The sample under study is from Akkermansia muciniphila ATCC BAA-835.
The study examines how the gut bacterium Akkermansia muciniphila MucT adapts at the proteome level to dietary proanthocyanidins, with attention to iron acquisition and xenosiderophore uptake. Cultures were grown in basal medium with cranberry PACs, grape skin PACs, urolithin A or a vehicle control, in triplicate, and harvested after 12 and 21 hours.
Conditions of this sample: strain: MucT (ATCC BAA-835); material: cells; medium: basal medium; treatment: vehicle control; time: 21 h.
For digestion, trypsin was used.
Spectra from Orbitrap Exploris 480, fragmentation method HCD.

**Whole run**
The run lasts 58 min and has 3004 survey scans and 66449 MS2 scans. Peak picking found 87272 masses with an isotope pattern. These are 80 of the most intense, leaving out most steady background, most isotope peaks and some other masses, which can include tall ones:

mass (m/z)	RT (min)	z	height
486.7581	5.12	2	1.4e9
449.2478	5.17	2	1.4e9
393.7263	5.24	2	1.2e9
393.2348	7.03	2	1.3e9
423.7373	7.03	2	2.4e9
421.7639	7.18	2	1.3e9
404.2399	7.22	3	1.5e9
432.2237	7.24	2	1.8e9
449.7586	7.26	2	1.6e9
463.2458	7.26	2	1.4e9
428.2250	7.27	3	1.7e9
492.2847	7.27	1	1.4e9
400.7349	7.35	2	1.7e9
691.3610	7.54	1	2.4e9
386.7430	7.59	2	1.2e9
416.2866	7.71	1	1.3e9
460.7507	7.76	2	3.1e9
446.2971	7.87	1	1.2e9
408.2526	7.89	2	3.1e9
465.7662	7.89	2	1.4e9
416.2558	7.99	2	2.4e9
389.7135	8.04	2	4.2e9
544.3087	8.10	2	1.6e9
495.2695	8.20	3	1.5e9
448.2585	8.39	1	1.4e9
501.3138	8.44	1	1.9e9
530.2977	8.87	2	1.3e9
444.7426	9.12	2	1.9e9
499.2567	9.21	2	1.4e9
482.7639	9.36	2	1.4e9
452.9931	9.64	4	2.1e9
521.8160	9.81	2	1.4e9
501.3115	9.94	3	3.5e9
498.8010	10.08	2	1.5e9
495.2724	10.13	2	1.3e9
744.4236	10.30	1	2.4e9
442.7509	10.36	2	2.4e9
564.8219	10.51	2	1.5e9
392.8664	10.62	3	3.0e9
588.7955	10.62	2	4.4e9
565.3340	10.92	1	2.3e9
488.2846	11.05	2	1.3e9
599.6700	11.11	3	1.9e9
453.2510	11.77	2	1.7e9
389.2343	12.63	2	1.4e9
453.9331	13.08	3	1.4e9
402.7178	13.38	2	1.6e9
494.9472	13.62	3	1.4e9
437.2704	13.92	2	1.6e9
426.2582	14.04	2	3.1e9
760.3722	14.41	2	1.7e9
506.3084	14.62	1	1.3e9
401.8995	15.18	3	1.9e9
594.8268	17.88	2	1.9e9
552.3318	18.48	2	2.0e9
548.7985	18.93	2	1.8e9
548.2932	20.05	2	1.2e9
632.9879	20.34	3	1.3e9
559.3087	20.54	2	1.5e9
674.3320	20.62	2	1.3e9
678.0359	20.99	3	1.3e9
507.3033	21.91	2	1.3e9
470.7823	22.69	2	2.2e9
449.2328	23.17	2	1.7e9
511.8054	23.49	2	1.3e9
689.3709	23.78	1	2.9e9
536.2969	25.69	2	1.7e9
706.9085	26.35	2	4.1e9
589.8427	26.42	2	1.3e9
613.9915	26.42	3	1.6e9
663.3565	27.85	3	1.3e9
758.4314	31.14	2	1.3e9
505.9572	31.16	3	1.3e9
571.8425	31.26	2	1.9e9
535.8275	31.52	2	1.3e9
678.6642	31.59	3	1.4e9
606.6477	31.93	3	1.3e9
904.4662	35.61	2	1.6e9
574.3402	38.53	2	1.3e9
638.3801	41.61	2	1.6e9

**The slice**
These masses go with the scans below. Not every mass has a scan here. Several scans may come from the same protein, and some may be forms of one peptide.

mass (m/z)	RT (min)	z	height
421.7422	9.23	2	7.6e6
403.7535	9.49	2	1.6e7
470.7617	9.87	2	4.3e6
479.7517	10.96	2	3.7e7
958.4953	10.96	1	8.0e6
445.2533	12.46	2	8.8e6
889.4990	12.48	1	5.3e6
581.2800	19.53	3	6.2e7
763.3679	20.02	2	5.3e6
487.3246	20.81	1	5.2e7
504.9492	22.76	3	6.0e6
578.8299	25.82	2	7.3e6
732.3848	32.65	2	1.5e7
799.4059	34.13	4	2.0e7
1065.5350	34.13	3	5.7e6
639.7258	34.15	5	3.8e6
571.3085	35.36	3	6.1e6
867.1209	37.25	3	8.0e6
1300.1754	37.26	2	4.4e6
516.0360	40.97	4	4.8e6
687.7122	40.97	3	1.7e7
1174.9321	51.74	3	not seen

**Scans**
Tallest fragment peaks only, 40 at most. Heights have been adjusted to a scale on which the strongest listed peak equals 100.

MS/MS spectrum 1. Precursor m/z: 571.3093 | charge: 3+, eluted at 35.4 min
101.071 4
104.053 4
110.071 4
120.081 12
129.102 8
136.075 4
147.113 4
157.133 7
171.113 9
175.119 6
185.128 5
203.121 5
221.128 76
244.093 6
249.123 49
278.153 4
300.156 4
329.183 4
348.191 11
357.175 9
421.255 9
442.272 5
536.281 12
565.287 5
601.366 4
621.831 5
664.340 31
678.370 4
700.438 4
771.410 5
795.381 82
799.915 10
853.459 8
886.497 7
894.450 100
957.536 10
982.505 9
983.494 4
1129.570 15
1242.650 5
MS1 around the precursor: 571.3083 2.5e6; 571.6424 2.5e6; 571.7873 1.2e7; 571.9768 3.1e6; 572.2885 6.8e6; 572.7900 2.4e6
Proposed peptide: LGADLLFEYNKAVMK [secure, 99%]
Peak annotations:
101.071 4 ?
104.053 4 imm(M)
110.071 4 ?
120.081 12 imm(F)
129.102 8 y1-H2O+
136.075 4 imm(Y)
147.113 4 y1+
157.133 7 ?
171.113 9 b2+
175.119 6 ?
185.128 5 ?
203.121 5 ?
221.128 76 ?
244.093 6 ?
249.123 49 ?
278.153 4 y2+
300.156 4 ?
329.183 4 a4+
348.191 11 ?
357.175 9 b4+
421.255 9 ?
442.272 5 ?
536.281 12 ?
565.287 5 y9++
601.366 4 ?
621.831 5 y10++
664.340 31 ?
678.370 4 y11++
700.438 4 ?
771.410 5 y13++
795.381 82 ?
799.915 10 y14++
853.459 8 y7+
886.497 7 ?
894.450 100 ?
957.536 10 ?
982.505 9 y8+
983.494 4 ?
1129.570 15 y9+
1242.650 5 y10+
Likely interfering peptide: TFVMQDVFR, 2+, precursor 571.79. Ions: y1+ 175.119, b2+ 249.123, b3+ 348.191, y3+ 421.255, y4+ 536.281, y5+ 664.340, y6+ 795.381, y7+ 894.450

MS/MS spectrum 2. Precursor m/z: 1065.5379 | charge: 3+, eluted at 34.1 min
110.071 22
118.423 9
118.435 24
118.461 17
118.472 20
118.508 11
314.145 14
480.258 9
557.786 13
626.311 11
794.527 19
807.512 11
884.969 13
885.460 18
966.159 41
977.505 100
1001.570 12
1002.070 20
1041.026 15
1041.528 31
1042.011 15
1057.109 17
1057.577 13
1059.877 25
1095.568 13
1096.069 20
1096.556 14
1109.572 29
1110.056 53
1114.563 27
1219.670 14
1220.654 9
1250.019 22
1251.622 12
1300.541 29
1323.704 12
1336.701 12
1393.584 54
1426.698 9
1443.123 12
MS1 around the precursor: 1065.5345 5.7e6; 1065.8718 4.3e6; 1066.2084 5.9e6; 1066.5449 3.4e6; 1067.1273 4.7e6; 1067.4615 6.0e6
Proposed peptide: LADGREAVNLASNDYLGLAHHPSLAEAFSR [uncertain, 60%]
Peak annotations:
110.071 22 imm(H)
118.423 9 ?
118.435 24 ?
118.461 17 ?
118.472 20 ?
118.508 11 ?
314.145 14 ?
480.258 9 y4+
557.786 13 y10++
626.311 11 y11++
794.527 19 ?
807.512 11 ?
884.969 13 y16++
885.460 18 ?
966.159 41 ?
977.505 100 y9+
1001.570 12 ?
1002.070 20 ?
1041.026 15 b20++
1041.528 31 b20++ isotope
1042.011 15 ?
1057.109 17 ?
1057.577 13 ?
1059.877 25 ?
1095.568 13 ?
1096.069 20 ?
1096.556 14 y10-H2O+
1109.572 29 ?
1110.056 53 ?
1114.563 27 y10+
1219.670 14 ?
1220.654 9 ?
1250.019 22 ?
1251.622 12 y11+
1300.541 29 ?
1323.704 12 ?
1336.701 12 ?
1393.584 54 ?
1426.698 9 b14+
1443.123 12 ?

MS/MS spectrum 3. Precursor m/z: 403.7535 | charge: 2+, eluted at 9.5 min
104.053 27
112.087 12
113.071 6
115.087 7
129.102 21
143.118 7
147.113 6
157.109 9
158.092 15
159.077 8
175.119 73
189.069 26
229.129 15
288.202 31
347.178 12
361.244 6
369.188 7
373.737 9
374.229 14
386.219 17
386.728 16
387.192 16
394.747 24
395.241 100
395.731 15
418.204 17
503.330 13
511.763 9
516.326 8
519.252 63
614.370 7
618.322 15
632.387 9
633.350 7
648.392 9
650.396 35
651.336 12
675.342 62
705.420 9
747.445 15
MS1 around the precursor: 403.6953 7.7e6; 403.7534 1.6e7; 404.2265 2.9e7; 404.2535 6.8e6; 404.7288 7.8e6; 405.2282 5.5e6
Proposed peptide: unassigned

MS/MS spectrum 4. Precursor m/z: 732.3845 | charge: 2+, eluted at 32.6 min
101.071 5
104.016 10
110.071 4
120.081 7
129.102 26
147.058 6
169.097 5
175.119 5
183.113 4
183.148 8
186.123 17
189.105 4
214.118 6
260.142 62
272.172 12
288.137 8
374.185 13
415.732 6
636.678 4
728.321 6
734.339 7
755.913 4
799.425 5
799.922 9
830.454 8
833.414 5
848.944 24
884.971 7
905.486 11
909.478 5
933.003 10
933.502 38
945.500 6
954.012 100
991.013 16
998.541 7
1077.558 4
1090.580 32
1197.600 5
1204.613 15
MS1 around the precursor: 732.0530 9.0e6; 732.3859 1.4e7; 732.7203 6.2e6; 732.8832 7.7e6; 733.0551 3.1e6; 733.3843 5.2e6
Proposed peptide: MKNPEQFLSELK [uncertain, 60%]
Peak annotations:
101.071 5 imm(Q)
104.016 10 ?
110.071 4 ?
120.081 7 imm(F)
129.102 26 y1-H2O+
147.058 6 ?
169.097 5 ?
175.119 5 ?
183.113 4 ?
183.148 8 ?
186.123 17 ?
189.105 4 ?
214.118 6 ?
260.142 62 b2+
272.172 12 ?
288.137 8 ?
374.185 13 b3+
415.732 6 ?
636.678 4 ?
728.321 6 ?
734.339 7 ?
755.913 4 ?
799.425 5 ?
799.922 9 ?
830.454 8 ?
833.414 5 ?
848.944 24 ?
884.971 7 ?
905.486 11 ?
909.478 5 ?
933.003 10 ?
933.502 38 ?
945.500 6 ?
954.012 100 ?
991.013 16 ?
998.541 7 ?
1077.558 4 ?
1090.580 32 y9+
1197.600 5 ?
1204.613 15 y10+

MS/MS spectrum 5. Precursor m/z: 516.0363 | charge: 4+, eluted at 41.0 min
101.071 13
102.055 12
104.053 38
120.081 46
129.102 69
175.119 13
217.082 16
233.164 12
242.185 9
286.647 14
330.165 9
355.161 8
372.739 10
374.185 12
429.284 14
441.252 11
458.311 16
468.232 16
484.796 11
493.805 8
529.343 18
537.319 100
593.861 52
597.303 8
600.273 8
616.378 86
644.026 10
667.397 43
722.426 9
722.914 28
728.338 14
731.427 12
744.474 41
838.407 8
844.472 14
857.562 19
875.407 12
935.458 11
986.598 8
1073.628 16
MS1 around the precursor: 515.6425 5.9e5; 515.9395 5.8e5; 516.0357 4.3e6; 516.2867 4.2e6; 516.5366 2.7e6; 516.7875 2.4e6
Proposed peptide: MKNPEQFLSELKSAGLLR [secure, 99%]
Peak annotations:
101.071 13 imm(Q)
102.055 12 imm(E)
104.053 38 imm(M)
120.081 46 imm(F)
129.102 69 ?
175.119 13 y1+
217.082 16 int. SE
233.164 12 ?
242.185 9 int. LK
286.647 14 ?
330.165 9 int. LSE
355.161 8 int. PEQ
372.739 10 y7++
374.185 12 b3+
429.284 14 y8++
441.252 11 ?
458.311 16 y4+
468.232 16 ?
484.796 11 y9-H2O++
493.805 8 y9++
529.343 18 y5+
537.319 100 y10++
593.861 52 y11++
597.303 8 ?
600.273 8 b5+
616.378 86 y6+
644.026 10 y17+++
667.397 43 y12++
722.426 9 y13-H2O++
722.914 28 y13-NH3++
728.338 14 b6+
731.427 12 y13++
744.474 41 y7+
838.407 8 ?
844.472 14 y15++
857.562 19 y8+
875.407 12 b7+
935.458 11 ?
986.598 8 y9+
1073.628 16 y10+

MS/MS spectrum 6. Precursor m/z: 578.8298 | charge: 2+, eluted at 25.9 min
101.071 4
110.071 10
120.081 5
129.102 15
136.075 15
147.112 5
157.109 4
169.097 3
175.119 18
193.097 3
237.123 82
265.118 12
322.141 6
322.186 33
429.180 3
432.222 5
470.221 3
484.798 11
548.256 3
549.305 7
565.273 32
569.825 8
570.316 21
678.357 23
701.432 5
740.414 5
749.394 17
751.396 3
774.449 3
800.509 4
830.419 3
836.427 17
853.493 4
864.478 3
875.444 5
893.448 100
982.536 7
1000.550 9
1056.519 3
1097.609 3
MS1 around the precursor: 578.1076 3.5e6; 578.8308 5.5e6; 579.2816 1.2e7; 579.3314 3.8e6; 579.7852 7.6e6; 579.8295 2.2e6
Proposed peptide: RPEMLLLER [probable, 90%]
Peak annotations:
101.071 4 ?
110.071 10 ?
120.081 5 ?
129.102 15 ?
136.075 15 ?
147.112 5 ?
157.109 4 y1-H2O+
169.097 3 ?
175.119 18 y1+
193.097 3 ?
237.123 82 ?
265.118 12 ?
322.141 6 ?
322.186 33 ?
429.180 3 ?
432.222 5 ?
470.221 3 ?
484.798 11 ?
548.256 3 ?
549.305 7 ?
565.273 32 ?
569.825 8 prec-H2O++
570.316 21 prec-NH3++
678.357 23 ?
701.432 5 ?
740.414 5 b6+
749.394 17 ?
751.396 3 ?
774.449 3 y6+
800.509 4 ?
830.419 3 ?
836.427 17 ?
853.493 4 b7+
864.478 3 ?
875.444 5 ?
893.448 100 ?
982.536 7 b8+
1000.550 9 y8+
1056.519 3 ?
1097.609 3 ?
Likely interfering peptide: TYGSALGADFR, 2+, precursor 579.28. Ions: b2+ 265.118, b3+ 322.141, y2+ 322.186, y5+ 565.273, y6+ 678.357, y7+ 749.394, y8+ 836.427, y9+ 893.448

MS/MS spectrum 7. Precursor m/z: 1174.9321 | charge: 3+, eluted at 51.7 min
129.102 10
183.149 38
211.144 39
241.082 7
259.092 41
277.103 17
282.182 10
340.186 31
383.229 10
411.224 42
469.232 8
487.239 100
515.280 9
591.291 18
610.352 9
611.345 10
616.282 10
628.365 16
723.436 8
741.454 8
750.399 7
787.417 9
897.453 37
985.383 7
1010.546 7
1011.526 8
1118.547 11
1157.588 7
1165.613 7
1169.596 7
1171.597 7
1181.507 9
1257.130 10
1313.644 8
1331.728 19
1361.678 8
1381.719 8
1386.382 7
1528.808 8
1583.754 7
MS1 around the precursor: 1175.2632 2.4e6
Proposed peptide: ISSINLIPEHNIPVIFDDSYEDIPLAEPIEE selected as M+1 [probable, 90%]
Peak annotations:
129.102 10 ?
183.149 38 int. IP-CO
211.144 39 int. IP
241.082 7 ?
259.092 41 y2-H2O+
277.103 17 y2+
282.182 10 int. PLA
340.186 31 int. IPE
383.229 10 b4-H2O+
411.224 42 int. PLAE
469.232 8 y4-H2O+
487.239 100 y4+
515.280 9 b5+
591.291 18 int. PEHNI
610.352 9 b6-H2O+
611.345 10 b6-NH3+
616.282 10 y5+
628.365 16 b6+
723.436 8 b7-H2O+
741.454 8 b7+
750.399 7 ?
787.417 9 ?
897.453 37 y8+
985.383 7 ?
1010.546 7 y9+
1011.526 8 ?
1118.547 11 ?
1157.588 7 ?
1165.613 7 ?
1169.596 7 ?
1171.597 7 ?
1181.507 9 ?
1257.130 10 ?
1313.644 8 ?
1331.728 19 b12+
1361.678 8 b24++
1381.719 8 ?
1386.382 7 ?
1528.808 8 ?
1583.754 7 ?

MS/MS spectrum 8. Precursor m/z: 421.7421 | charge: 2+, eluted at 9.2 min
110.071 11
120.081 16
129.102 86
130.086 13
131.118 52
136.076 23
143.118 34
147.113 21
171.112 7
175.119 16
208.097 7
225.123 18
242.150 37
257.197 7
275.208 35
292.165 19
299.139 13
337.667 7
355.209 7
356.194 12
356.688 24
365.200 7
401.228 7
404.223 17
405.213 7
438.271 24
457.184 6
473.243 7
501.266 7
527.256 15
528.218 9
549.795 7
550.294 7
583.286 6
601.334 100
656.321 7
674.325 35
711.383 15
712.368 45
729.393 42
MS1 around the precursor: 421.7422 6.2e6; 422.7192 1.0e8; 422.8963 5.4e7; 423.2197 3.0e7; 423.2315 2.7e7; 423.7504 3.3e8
Proposed peptide: no reliable match

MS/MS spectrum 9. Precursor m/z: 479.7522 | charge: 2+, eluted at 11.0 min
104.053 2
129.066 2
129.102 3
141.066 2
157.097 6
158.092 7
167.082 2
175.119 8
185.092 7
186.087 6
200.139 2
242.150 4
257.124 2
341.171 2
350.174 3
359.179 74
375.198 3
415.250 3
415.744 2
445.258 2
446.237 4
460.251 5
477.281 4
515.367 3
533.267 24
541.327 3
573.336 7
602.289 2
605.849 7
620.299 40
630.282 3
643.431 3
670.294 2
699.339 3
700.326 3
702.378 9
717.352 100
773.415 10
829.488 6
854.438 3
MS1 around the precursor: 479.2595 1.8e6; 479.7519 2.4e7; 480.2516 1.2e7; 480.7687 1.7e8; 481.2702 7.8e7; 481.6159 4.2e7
Proposed peptide: AGIPSSAAER [secure, 99%]
Peak annotations:
104.053 2 ?
129.066 2 b2+
129.102 3 ?
141.066 2 ?
157.097 6 int. PS-CO
158.092 7 y1-NH3+
167.082 2 int. PS-H2O
175.119 8 y1+
185.092 7 int. PS
186.087 6 ?
200.139 2 ?
242.150 4 b3+
257.124 2 ?
341.171 2 ?
350.174 3 y7-H2O++
359.179 74 y7++
375.198 3 y3+
415.250 3 ?
415.744 2 ?
445.258 2 ?
446.237 4 y4+
460.251 5 ?
477.281 4 ?
515.367 3 ?
533.267 24 y5+
541.327 3 ?
573.336 7 ?
602.289 2 y6-H2O+
605.849 7 ?
620.299 40 y6+
630.282 3 ?
643.431 3 ?
670.294 2 ?
699.339 3 y7-H2O+
700.326 3 y7-NH3+
702.378 9 ?
717.352 100 y7+
773.415 10 ?
829.488 6 ?
854.438 3 ?

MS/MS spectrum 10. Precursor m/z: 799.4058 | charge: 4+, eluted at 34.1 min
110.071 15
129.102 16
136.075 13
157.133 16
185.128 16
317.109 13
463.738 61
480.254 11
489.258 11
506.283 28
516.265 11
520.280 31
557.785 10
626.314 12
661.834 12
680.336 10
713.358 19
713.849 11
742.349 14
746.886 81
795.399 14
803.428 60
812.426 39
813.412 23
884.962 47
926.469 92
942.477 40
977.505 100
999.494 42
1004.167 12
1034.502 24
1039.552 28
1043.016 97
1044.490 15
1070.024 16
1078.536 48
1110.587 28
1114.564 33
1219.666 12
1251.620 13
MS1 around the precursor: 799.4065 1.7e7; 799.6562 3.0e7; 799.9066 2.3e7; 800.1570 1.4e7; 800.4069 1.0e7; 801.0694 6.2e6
Proposed peptide: LADGREAVNLASNDYLGLAHHPSLAEAFSR [secure, 99%]
Peak annotations:
110.071 15 imm(H)
129.102 16 ?
136.075 13 imm(Y)
157.133 16 a2+
185.128 16 b2+
317.109 13 int. SND
463.738 61 b9++
480.254 11 y4+
489.258 11 y9++
506.283 28 ?
516.265 11 ?
520.280 31 b10++
557.785 10 y10++
626.314 12 y11++
661.834 12 y12++
680.336 10 y6+
713.358 19 b7+
713.849 11 b14++
742.349 14 ?
746.886 81 y14++
795.399 14 b8-NH3+
803.428 60 y15++
812.426 39 b8+
813.412 23 ?
884.962 47 y16++
926.469 92 b9+
942.477 40 y17++
977.505 100 y9+
999.494 42 y18++
1004.167 12 y28+++
1034.502 24 y19-NH3++
1039.552 28 b10+
1043.016 97 y19++
1044.490 15 ?
1070.024 16 y20-NH3++
1078.536 48 y20++
1110.587 28 b11+
1114.564 33 y10+
1219.666 12 ?
1251.620 13 y11+

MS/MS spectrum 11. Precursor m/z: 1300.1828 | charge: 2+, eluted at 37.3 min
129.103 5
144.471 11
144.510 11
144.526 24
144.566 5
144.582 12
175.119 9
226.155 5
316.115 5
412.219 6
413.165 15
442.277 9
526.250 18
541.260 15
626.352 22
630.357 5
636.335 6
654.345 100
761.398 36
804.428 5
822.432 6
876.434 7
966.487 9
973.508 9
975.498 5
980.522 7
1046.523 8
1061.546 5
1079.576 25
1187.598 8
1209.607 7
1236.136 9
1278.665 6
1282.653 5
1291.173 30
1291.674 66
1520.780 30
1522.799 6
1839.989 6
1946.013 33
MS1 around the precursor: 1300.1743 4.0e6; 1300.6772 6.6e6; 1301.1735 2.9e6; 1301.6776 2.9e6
Proposed peptide: KPGEEIPAGSLPLTYAVDMSTPVAR [secure, 99%]
Peak annotations:
129.103 5 ?
144.471 11 ?
144.510 11 ?
144.526 24 ?
144.566 5 ?
144.582 12 ?
175.119 9 y1+
226.155 5 b2+
316.115 5 int. GEE
412.219 6 b4+
413.165 15 int. PGEE
442.277 9 y4+
526.250 18 int. PGEEI
541.260 15 b5+
626.352 22 a6+
630.357 5 y6+
636.335 6 b6-H2O+
654.345 100 b6+
761.398 36 y7+
804.428 5 b8-H2O+
822.432 6 b8+
876.434 7 y8+
966.487 9 b10+
973.508 9 y19++
975.498 5 y9+
980.522 7 ?
1046.523 8 y10+
1061.546 5 ?
1079.576 25 b11+
1187.598 8 y23++
1209.607 7 y11+
1236.136 9 y24++
1278.665 6 ?
1282.653 5 ?
1291.173 30 prec-H2O++
1291.674 66 prec-NH3++
1520.780 30 y14+
1522.799 6 ?
1839.989 6 ?
1946.013 33 y19+

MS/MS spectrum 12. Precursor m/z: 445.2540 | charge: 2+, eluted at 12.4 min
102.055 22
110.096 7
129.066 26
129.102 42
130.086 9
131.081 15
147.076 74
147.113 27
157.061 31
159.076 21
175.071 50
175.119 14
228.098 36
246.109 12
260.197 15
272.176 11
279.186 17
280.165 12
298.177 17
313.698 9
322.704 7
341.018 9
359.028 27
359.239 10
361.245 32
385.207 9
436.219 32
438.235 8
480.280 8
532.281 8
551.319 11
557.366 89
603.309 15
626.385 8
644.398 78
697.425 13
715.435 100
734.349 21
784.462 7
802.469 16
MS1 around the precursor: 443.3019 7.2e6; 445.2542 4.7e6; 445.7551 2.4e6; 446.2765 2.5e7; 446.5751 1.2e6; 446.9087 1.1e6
Proposed peptide: SSASPVTIK [secure, 99%]
Peak annotations:
102.055 22 ?
110.096 7 ?
129.066 26 ?
129.102 42 y1-H2O+
130.086 9 y1-NH3+
131.081 15 int. SA-CO
147.076 74 a2+
147.113 27 y1+
157.061 31 b2-H2O+
159.076 21 int. SA
175.071 50 b2+
175.119 14 ?
228.098 36 b3-H2O+
246.109 12 b3+
260.197 15 y2+
272.176 11 ?
279.186 17 y5++
280.165 12 int. PVT-H2O
298.177 17 int. PVT
313.698 9 y6-H2O++
322.704 7 y6++
341.018 9 ?
359.028 27 ?
359.239 10 ?
361.245 32 y3+
385.207 9 int. SPVT
436.219 32 ?
438.235 8 ?
480.280 8 ?
532.281 8 ?
551.319 11 ?
557.366 89 y5+
603.309 15 ?
626.385 8 y6-H2O+
644.398 78 y6+
697.425 13 y7-H2O+
715.435 100 y7+
734.349 21 ?
784.462 7 y8-H2O+
802.469 16 y8+

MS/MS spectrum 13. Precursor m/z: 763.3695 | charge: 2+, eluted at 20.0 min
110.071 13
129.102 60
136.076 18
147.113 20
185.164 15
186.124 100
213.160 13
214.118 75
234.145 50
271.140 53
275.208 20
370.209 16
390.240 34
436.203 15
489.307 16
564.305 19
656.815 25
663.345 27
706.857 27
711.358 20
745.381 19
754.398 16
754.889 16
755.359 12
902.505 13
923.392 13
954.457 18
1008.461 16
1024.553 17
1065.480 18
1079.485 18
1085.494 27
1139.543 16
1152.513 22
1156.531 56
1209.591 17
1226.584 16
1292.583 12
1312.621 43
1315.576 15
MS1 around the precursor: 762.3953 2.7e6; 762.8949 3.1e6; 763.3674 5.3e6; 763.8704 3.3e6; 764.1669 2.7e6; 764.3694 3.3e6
Proposed peptide: VNGTIVECNTAYGGK [uncertain, 60%]
Peak annotations:
110.071 13 ?
129.102 60 y1-H2O+
136.076 18 imm(Y)
147.113 20 y1+
185.164 15 ?
186.124 100 a2+
213.160 13 ?
214.118 75 b2+
234.145 50 ?
271.140 53 b3+
275.208 20 ?
370.209 16 ?
390.240 34 ?
436.203 15 ?
489.307 16 ?
564.305 19 ?
656.815 25 y13++
663.345 27 ?
706.857 27 ?
711.358 20 ?
745.381 19 ?
754.398 16 ?
754.889 16 ?
755.359 12 ?
902.505 13 ?
923.392 13 ?
954.457 18 ?
1008.461 16 ?
1024.553 17 ?
1065.480 18 ?
1079.485 18 ?
1085.494 27 b11-NH3+
1139.543 16 ?
1152.513 22 ?
1156.531 56 ?
1209.591 17 ?
1226.584 16 ?
1292.583 12 ?
1312.621 43 y13+
1315.576 15 ?

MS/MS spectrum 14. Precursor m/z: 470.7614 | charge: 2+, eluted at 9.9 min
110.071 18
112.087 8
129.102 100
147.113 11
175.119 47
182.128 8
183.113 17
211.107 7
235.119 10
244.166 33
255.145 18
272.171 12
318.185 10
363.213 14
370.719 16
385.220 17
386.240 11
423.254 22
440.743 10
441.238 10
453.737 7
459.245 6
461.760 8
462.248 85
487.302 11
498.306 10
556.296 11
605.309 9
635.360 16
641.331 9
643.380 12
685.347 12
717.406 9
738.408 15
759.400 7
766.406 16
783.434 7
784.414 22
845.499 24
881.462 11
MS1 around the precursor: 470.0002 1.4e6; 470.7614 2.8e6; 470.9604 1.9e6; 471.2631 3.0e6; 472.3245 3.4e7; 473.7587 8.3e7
Proposed peptide: RVEIHMR [secure, 99%]
Peak annotations:
110.071 18 imm(H)
112.087 8 imm(R-NH3)
129.102 100 ?
147.113 11 ?
175.119 47 y1+
182.128 8 ?
183.113 17 ?
211.107 7 ?
235.119 10 ?
244.166 33 ?
255.145 18 ?
272.171 12 ?
318.185 10 b5++
363.213 14 ?
370.719 16 ?
385.220 17 b3+
386.240 11 ?
423.254 22 ?
440.743 10 ?
441.238 10 ?
453.737 7 ?
459.245 6 ?
461.760 8 prec-H2O++
462.248 85 prec-NH3++
487.302 11 ?
498.306 10 b4+
556.296 11 y4+
605.309 9 ?
635.360 16 b5+
641.331 9 ?
643.380 12 ?
685.347 12 y5+
717.406 9 ?
738.408 15 a6+
759.400 7 ?
766.406 16 b6+
783.434 7 ?
784.414 22 y6+
845.499 24 ?
881.462 11 ?

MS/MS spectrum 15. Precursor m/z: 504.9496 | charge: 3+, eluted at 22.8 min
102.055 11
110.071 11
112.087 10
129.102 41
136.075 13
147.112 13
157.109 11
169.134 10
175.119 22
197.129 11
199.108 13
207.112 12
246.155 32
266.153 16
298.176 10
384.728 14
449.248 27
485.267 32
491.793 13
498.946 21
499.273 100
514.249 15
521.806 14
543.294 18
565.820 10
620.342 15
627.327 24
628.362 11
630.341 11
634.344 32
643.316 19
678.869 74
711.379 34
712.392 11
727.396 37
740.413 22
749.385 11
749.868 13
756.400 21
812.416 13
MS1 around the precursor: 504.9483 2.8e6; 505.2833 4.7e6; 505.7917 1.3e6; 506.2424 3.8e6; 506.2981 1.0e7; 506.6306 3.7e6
Proposed peptide: RPEMLLLEREAR [secure, 99%]
Peak annotations:
102.055 11 imm(E)
110.071 11 ?
112.087 10 imm(R-NH3)
129.102 41 ?
136.075 13 ?
147.112 13 ?
157.109 11 y1-H2O+
169.134 10 ?
175.119 22 y1+
197.129 11 ?
199.108 13 ?
207.112 12 ?
246.155 32 y2+
266.153 16 y4++
298.176 10 ?
384.728 14 ?
449.248 27 ?
485.267 32 ?
491.793 13 ?
498.946 21 prec-H2O+++
499.273 100 prec-NH3+++
514.249 15 ?
521.806 14 ?
543.294 18 ?
565.820 10 y9++
620.342 15 ?
627.327 24 b5+
628.362 11 ?
630.341 11 y10++
634.344 32 b10++
643.316 19 y5-NH3+
678.869 74 y11++
711.379 34 ?
712.392 11 ?
727.396 37 ?
740.413 22 b6+
749.385 11 ?
749.868 13 ?
756.400 21 y6-NH3+
812.416 13 ?

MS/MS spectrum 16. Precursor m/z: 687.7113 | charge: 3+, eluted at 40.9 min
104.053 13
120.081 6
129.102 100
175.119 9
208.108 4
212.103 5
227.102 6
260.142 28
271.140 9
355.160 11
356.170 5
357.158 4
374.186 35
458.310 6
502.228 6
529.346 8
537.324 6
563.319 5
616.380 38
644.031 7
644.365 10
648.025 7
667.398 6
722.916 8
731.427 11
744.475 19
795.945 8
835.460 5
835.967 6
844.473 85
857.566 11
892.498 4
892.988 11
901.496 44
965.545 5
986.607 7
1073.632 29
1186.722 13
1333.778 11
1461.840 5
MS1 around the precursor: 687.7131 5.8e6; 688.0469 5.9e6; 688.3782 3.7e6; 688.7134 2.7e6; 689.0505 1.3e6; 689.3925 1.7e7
Same neutral mass as scan 5, at another charge and at about the same time. Recurring here: scan 5's y8+, y9+, y10+, y10++, y12++, y13++, y15++ and y17+++.
Proposed peptide: MKNPEQFLSELKSAGLLR [secure, 99%]
Peak annotations:
104.053 13 imm(M)
120.081 6 imm(F)
129.102 100 ?
175.119 9 y1+
208.108 4 ?
212.103 5 int. NP
227.102 6 int. PE
260.142 28 b2+
271.140 9 ?
355.160 11 int. PEQ
356.170 5 ?
357.158 4 b3-NH3+
374.186 35 b3+
458.310 6 y4+
502.228 6 int. PEQF
529.346 8 y5+
537.324 6 y10++
563.319 5 y15+++
616.380 38 y6+
644.031 7 y17+++
644.365 10 y17+++ isotope
648.025 7 ?
667.398 6 y12++
722.916 8 y13-NH3++
731.427 11 y13++
744.475 19 y7+
795.945 8 y14++
835.460 5 y15-H2O++
835.967 6 y15-NH3++
844.473 85 y15++
857.566 11 y8+
892.498 4 y16-H2O++
892.988 11 y16-NH3++
901.496 44 y16++
965.545 5 y17++
986.607 7 y9+
1073.632 29 y10+
1186.722 13 y11+
1333.778 11 y12+
1461.840 5 y13+

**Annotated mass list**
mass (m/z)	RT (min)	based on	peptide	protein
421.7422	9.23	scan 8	unknown	-
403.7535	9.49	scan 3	unknown	-
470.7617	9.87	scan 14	RVEIHMR	OmpA/MotB domain protein (B2ULE6)
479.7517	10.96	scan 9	AGIPSSAAER	OmpA/MotB domain protein (B2ULE6)
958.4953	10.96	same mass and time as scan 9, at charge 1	AGIPSSAAER	OmpA/MotB domain protein (B2ULE6)
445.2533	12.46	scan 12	SSASPVTIK	OmpA/MotB domain protein (B2ULE6)
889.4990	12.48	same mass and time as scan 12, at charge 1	SSASPVTIK	OmpA/MotB domain protein (B2ULE6)
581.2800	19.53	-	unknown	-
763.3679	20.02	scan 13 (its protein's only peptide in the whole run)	VNGTIVECNTAYGGK (uncertain)	Uncharacterized Fe-S center protein, putative ferredoxin (B2UN06), if the peptide is right (rests on one peptide)
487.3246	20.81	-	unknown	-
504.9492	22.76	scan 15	RPEMLLLEREAR	ftsQ
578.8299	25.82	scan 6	RPEMLLLER	ftsQ
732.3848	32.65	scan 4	MKNPEQFLSELK (uncertain)	8-amino-7-oxononanoate synthase (B2UKU4), if the peptide is right
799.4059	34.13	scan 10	LADGREAVNLASNDYLGLAHHPSLAEAFSR	8-amino-7-oxononanoate synthase (B2UKU4)
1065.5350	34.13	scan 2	LADGREAVNLASNDYLGLAHHPSLAEAFSR (uncertain)	8-amino-7-oxononanoate synthase (B2UKU4), if the peptide is right
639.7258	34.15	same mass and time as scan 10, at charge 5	LADGREAVNLASNDYLGLAHHPSLAEAFSR	8-amino-7-oxononanoate synthase (B2UKU4)
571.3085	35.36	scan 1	LGADLLFEYNKAVMK	OmpA/MotB domain protein (B2ULE6)
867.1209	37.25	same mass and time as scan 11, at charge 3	KPGEEIPAGSLPLTYAVDMSTPVAR	OmpA/MotB domain protein (B2ULE6)
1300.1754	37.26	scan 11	KPGEEIPAGSLPLTYAVDMSTPVAR	OmpA/MotB domain protein (B2ULE6)
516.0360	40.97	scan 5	MKNPEQFLSELKSAGLLR	8-amino-7-oxononanoate synthase (B2UKU4)
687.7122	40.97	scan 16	MKNPEQFLSELKSAGLLR	8-amino-7-oxononanoate synthase (B2UKU4)
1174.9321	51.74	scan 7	ISSINLIPEHNIPVIFDDSYEDIPLAEPIEE selected as M+1	ftsQ

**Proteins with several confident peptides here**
- Scans 1, 9, 11, 12 and 14: 5 peptides of OmpA/MotB domain protein (Amuc_1512, B2ULE6). These scans cover residues 179-187, 240-254, 348-379 and 389-398 of its 478 residues.
- Scans 5, 10 and 16: 2 peptides of 8-amino-7-oxononanoate synthase (Amuc_1393, B2UKU4). These scans cover residues 1-18 and 33-62 of its 387 residues. Scans 2 and 4 may belong here too.
- Scans 6, 7 and 15: 3 peptides of Putative cell division protein ftsQ (ftsQ, D2N2G8). These scans cover residues 28-39 and 299-329 of its 329 residues.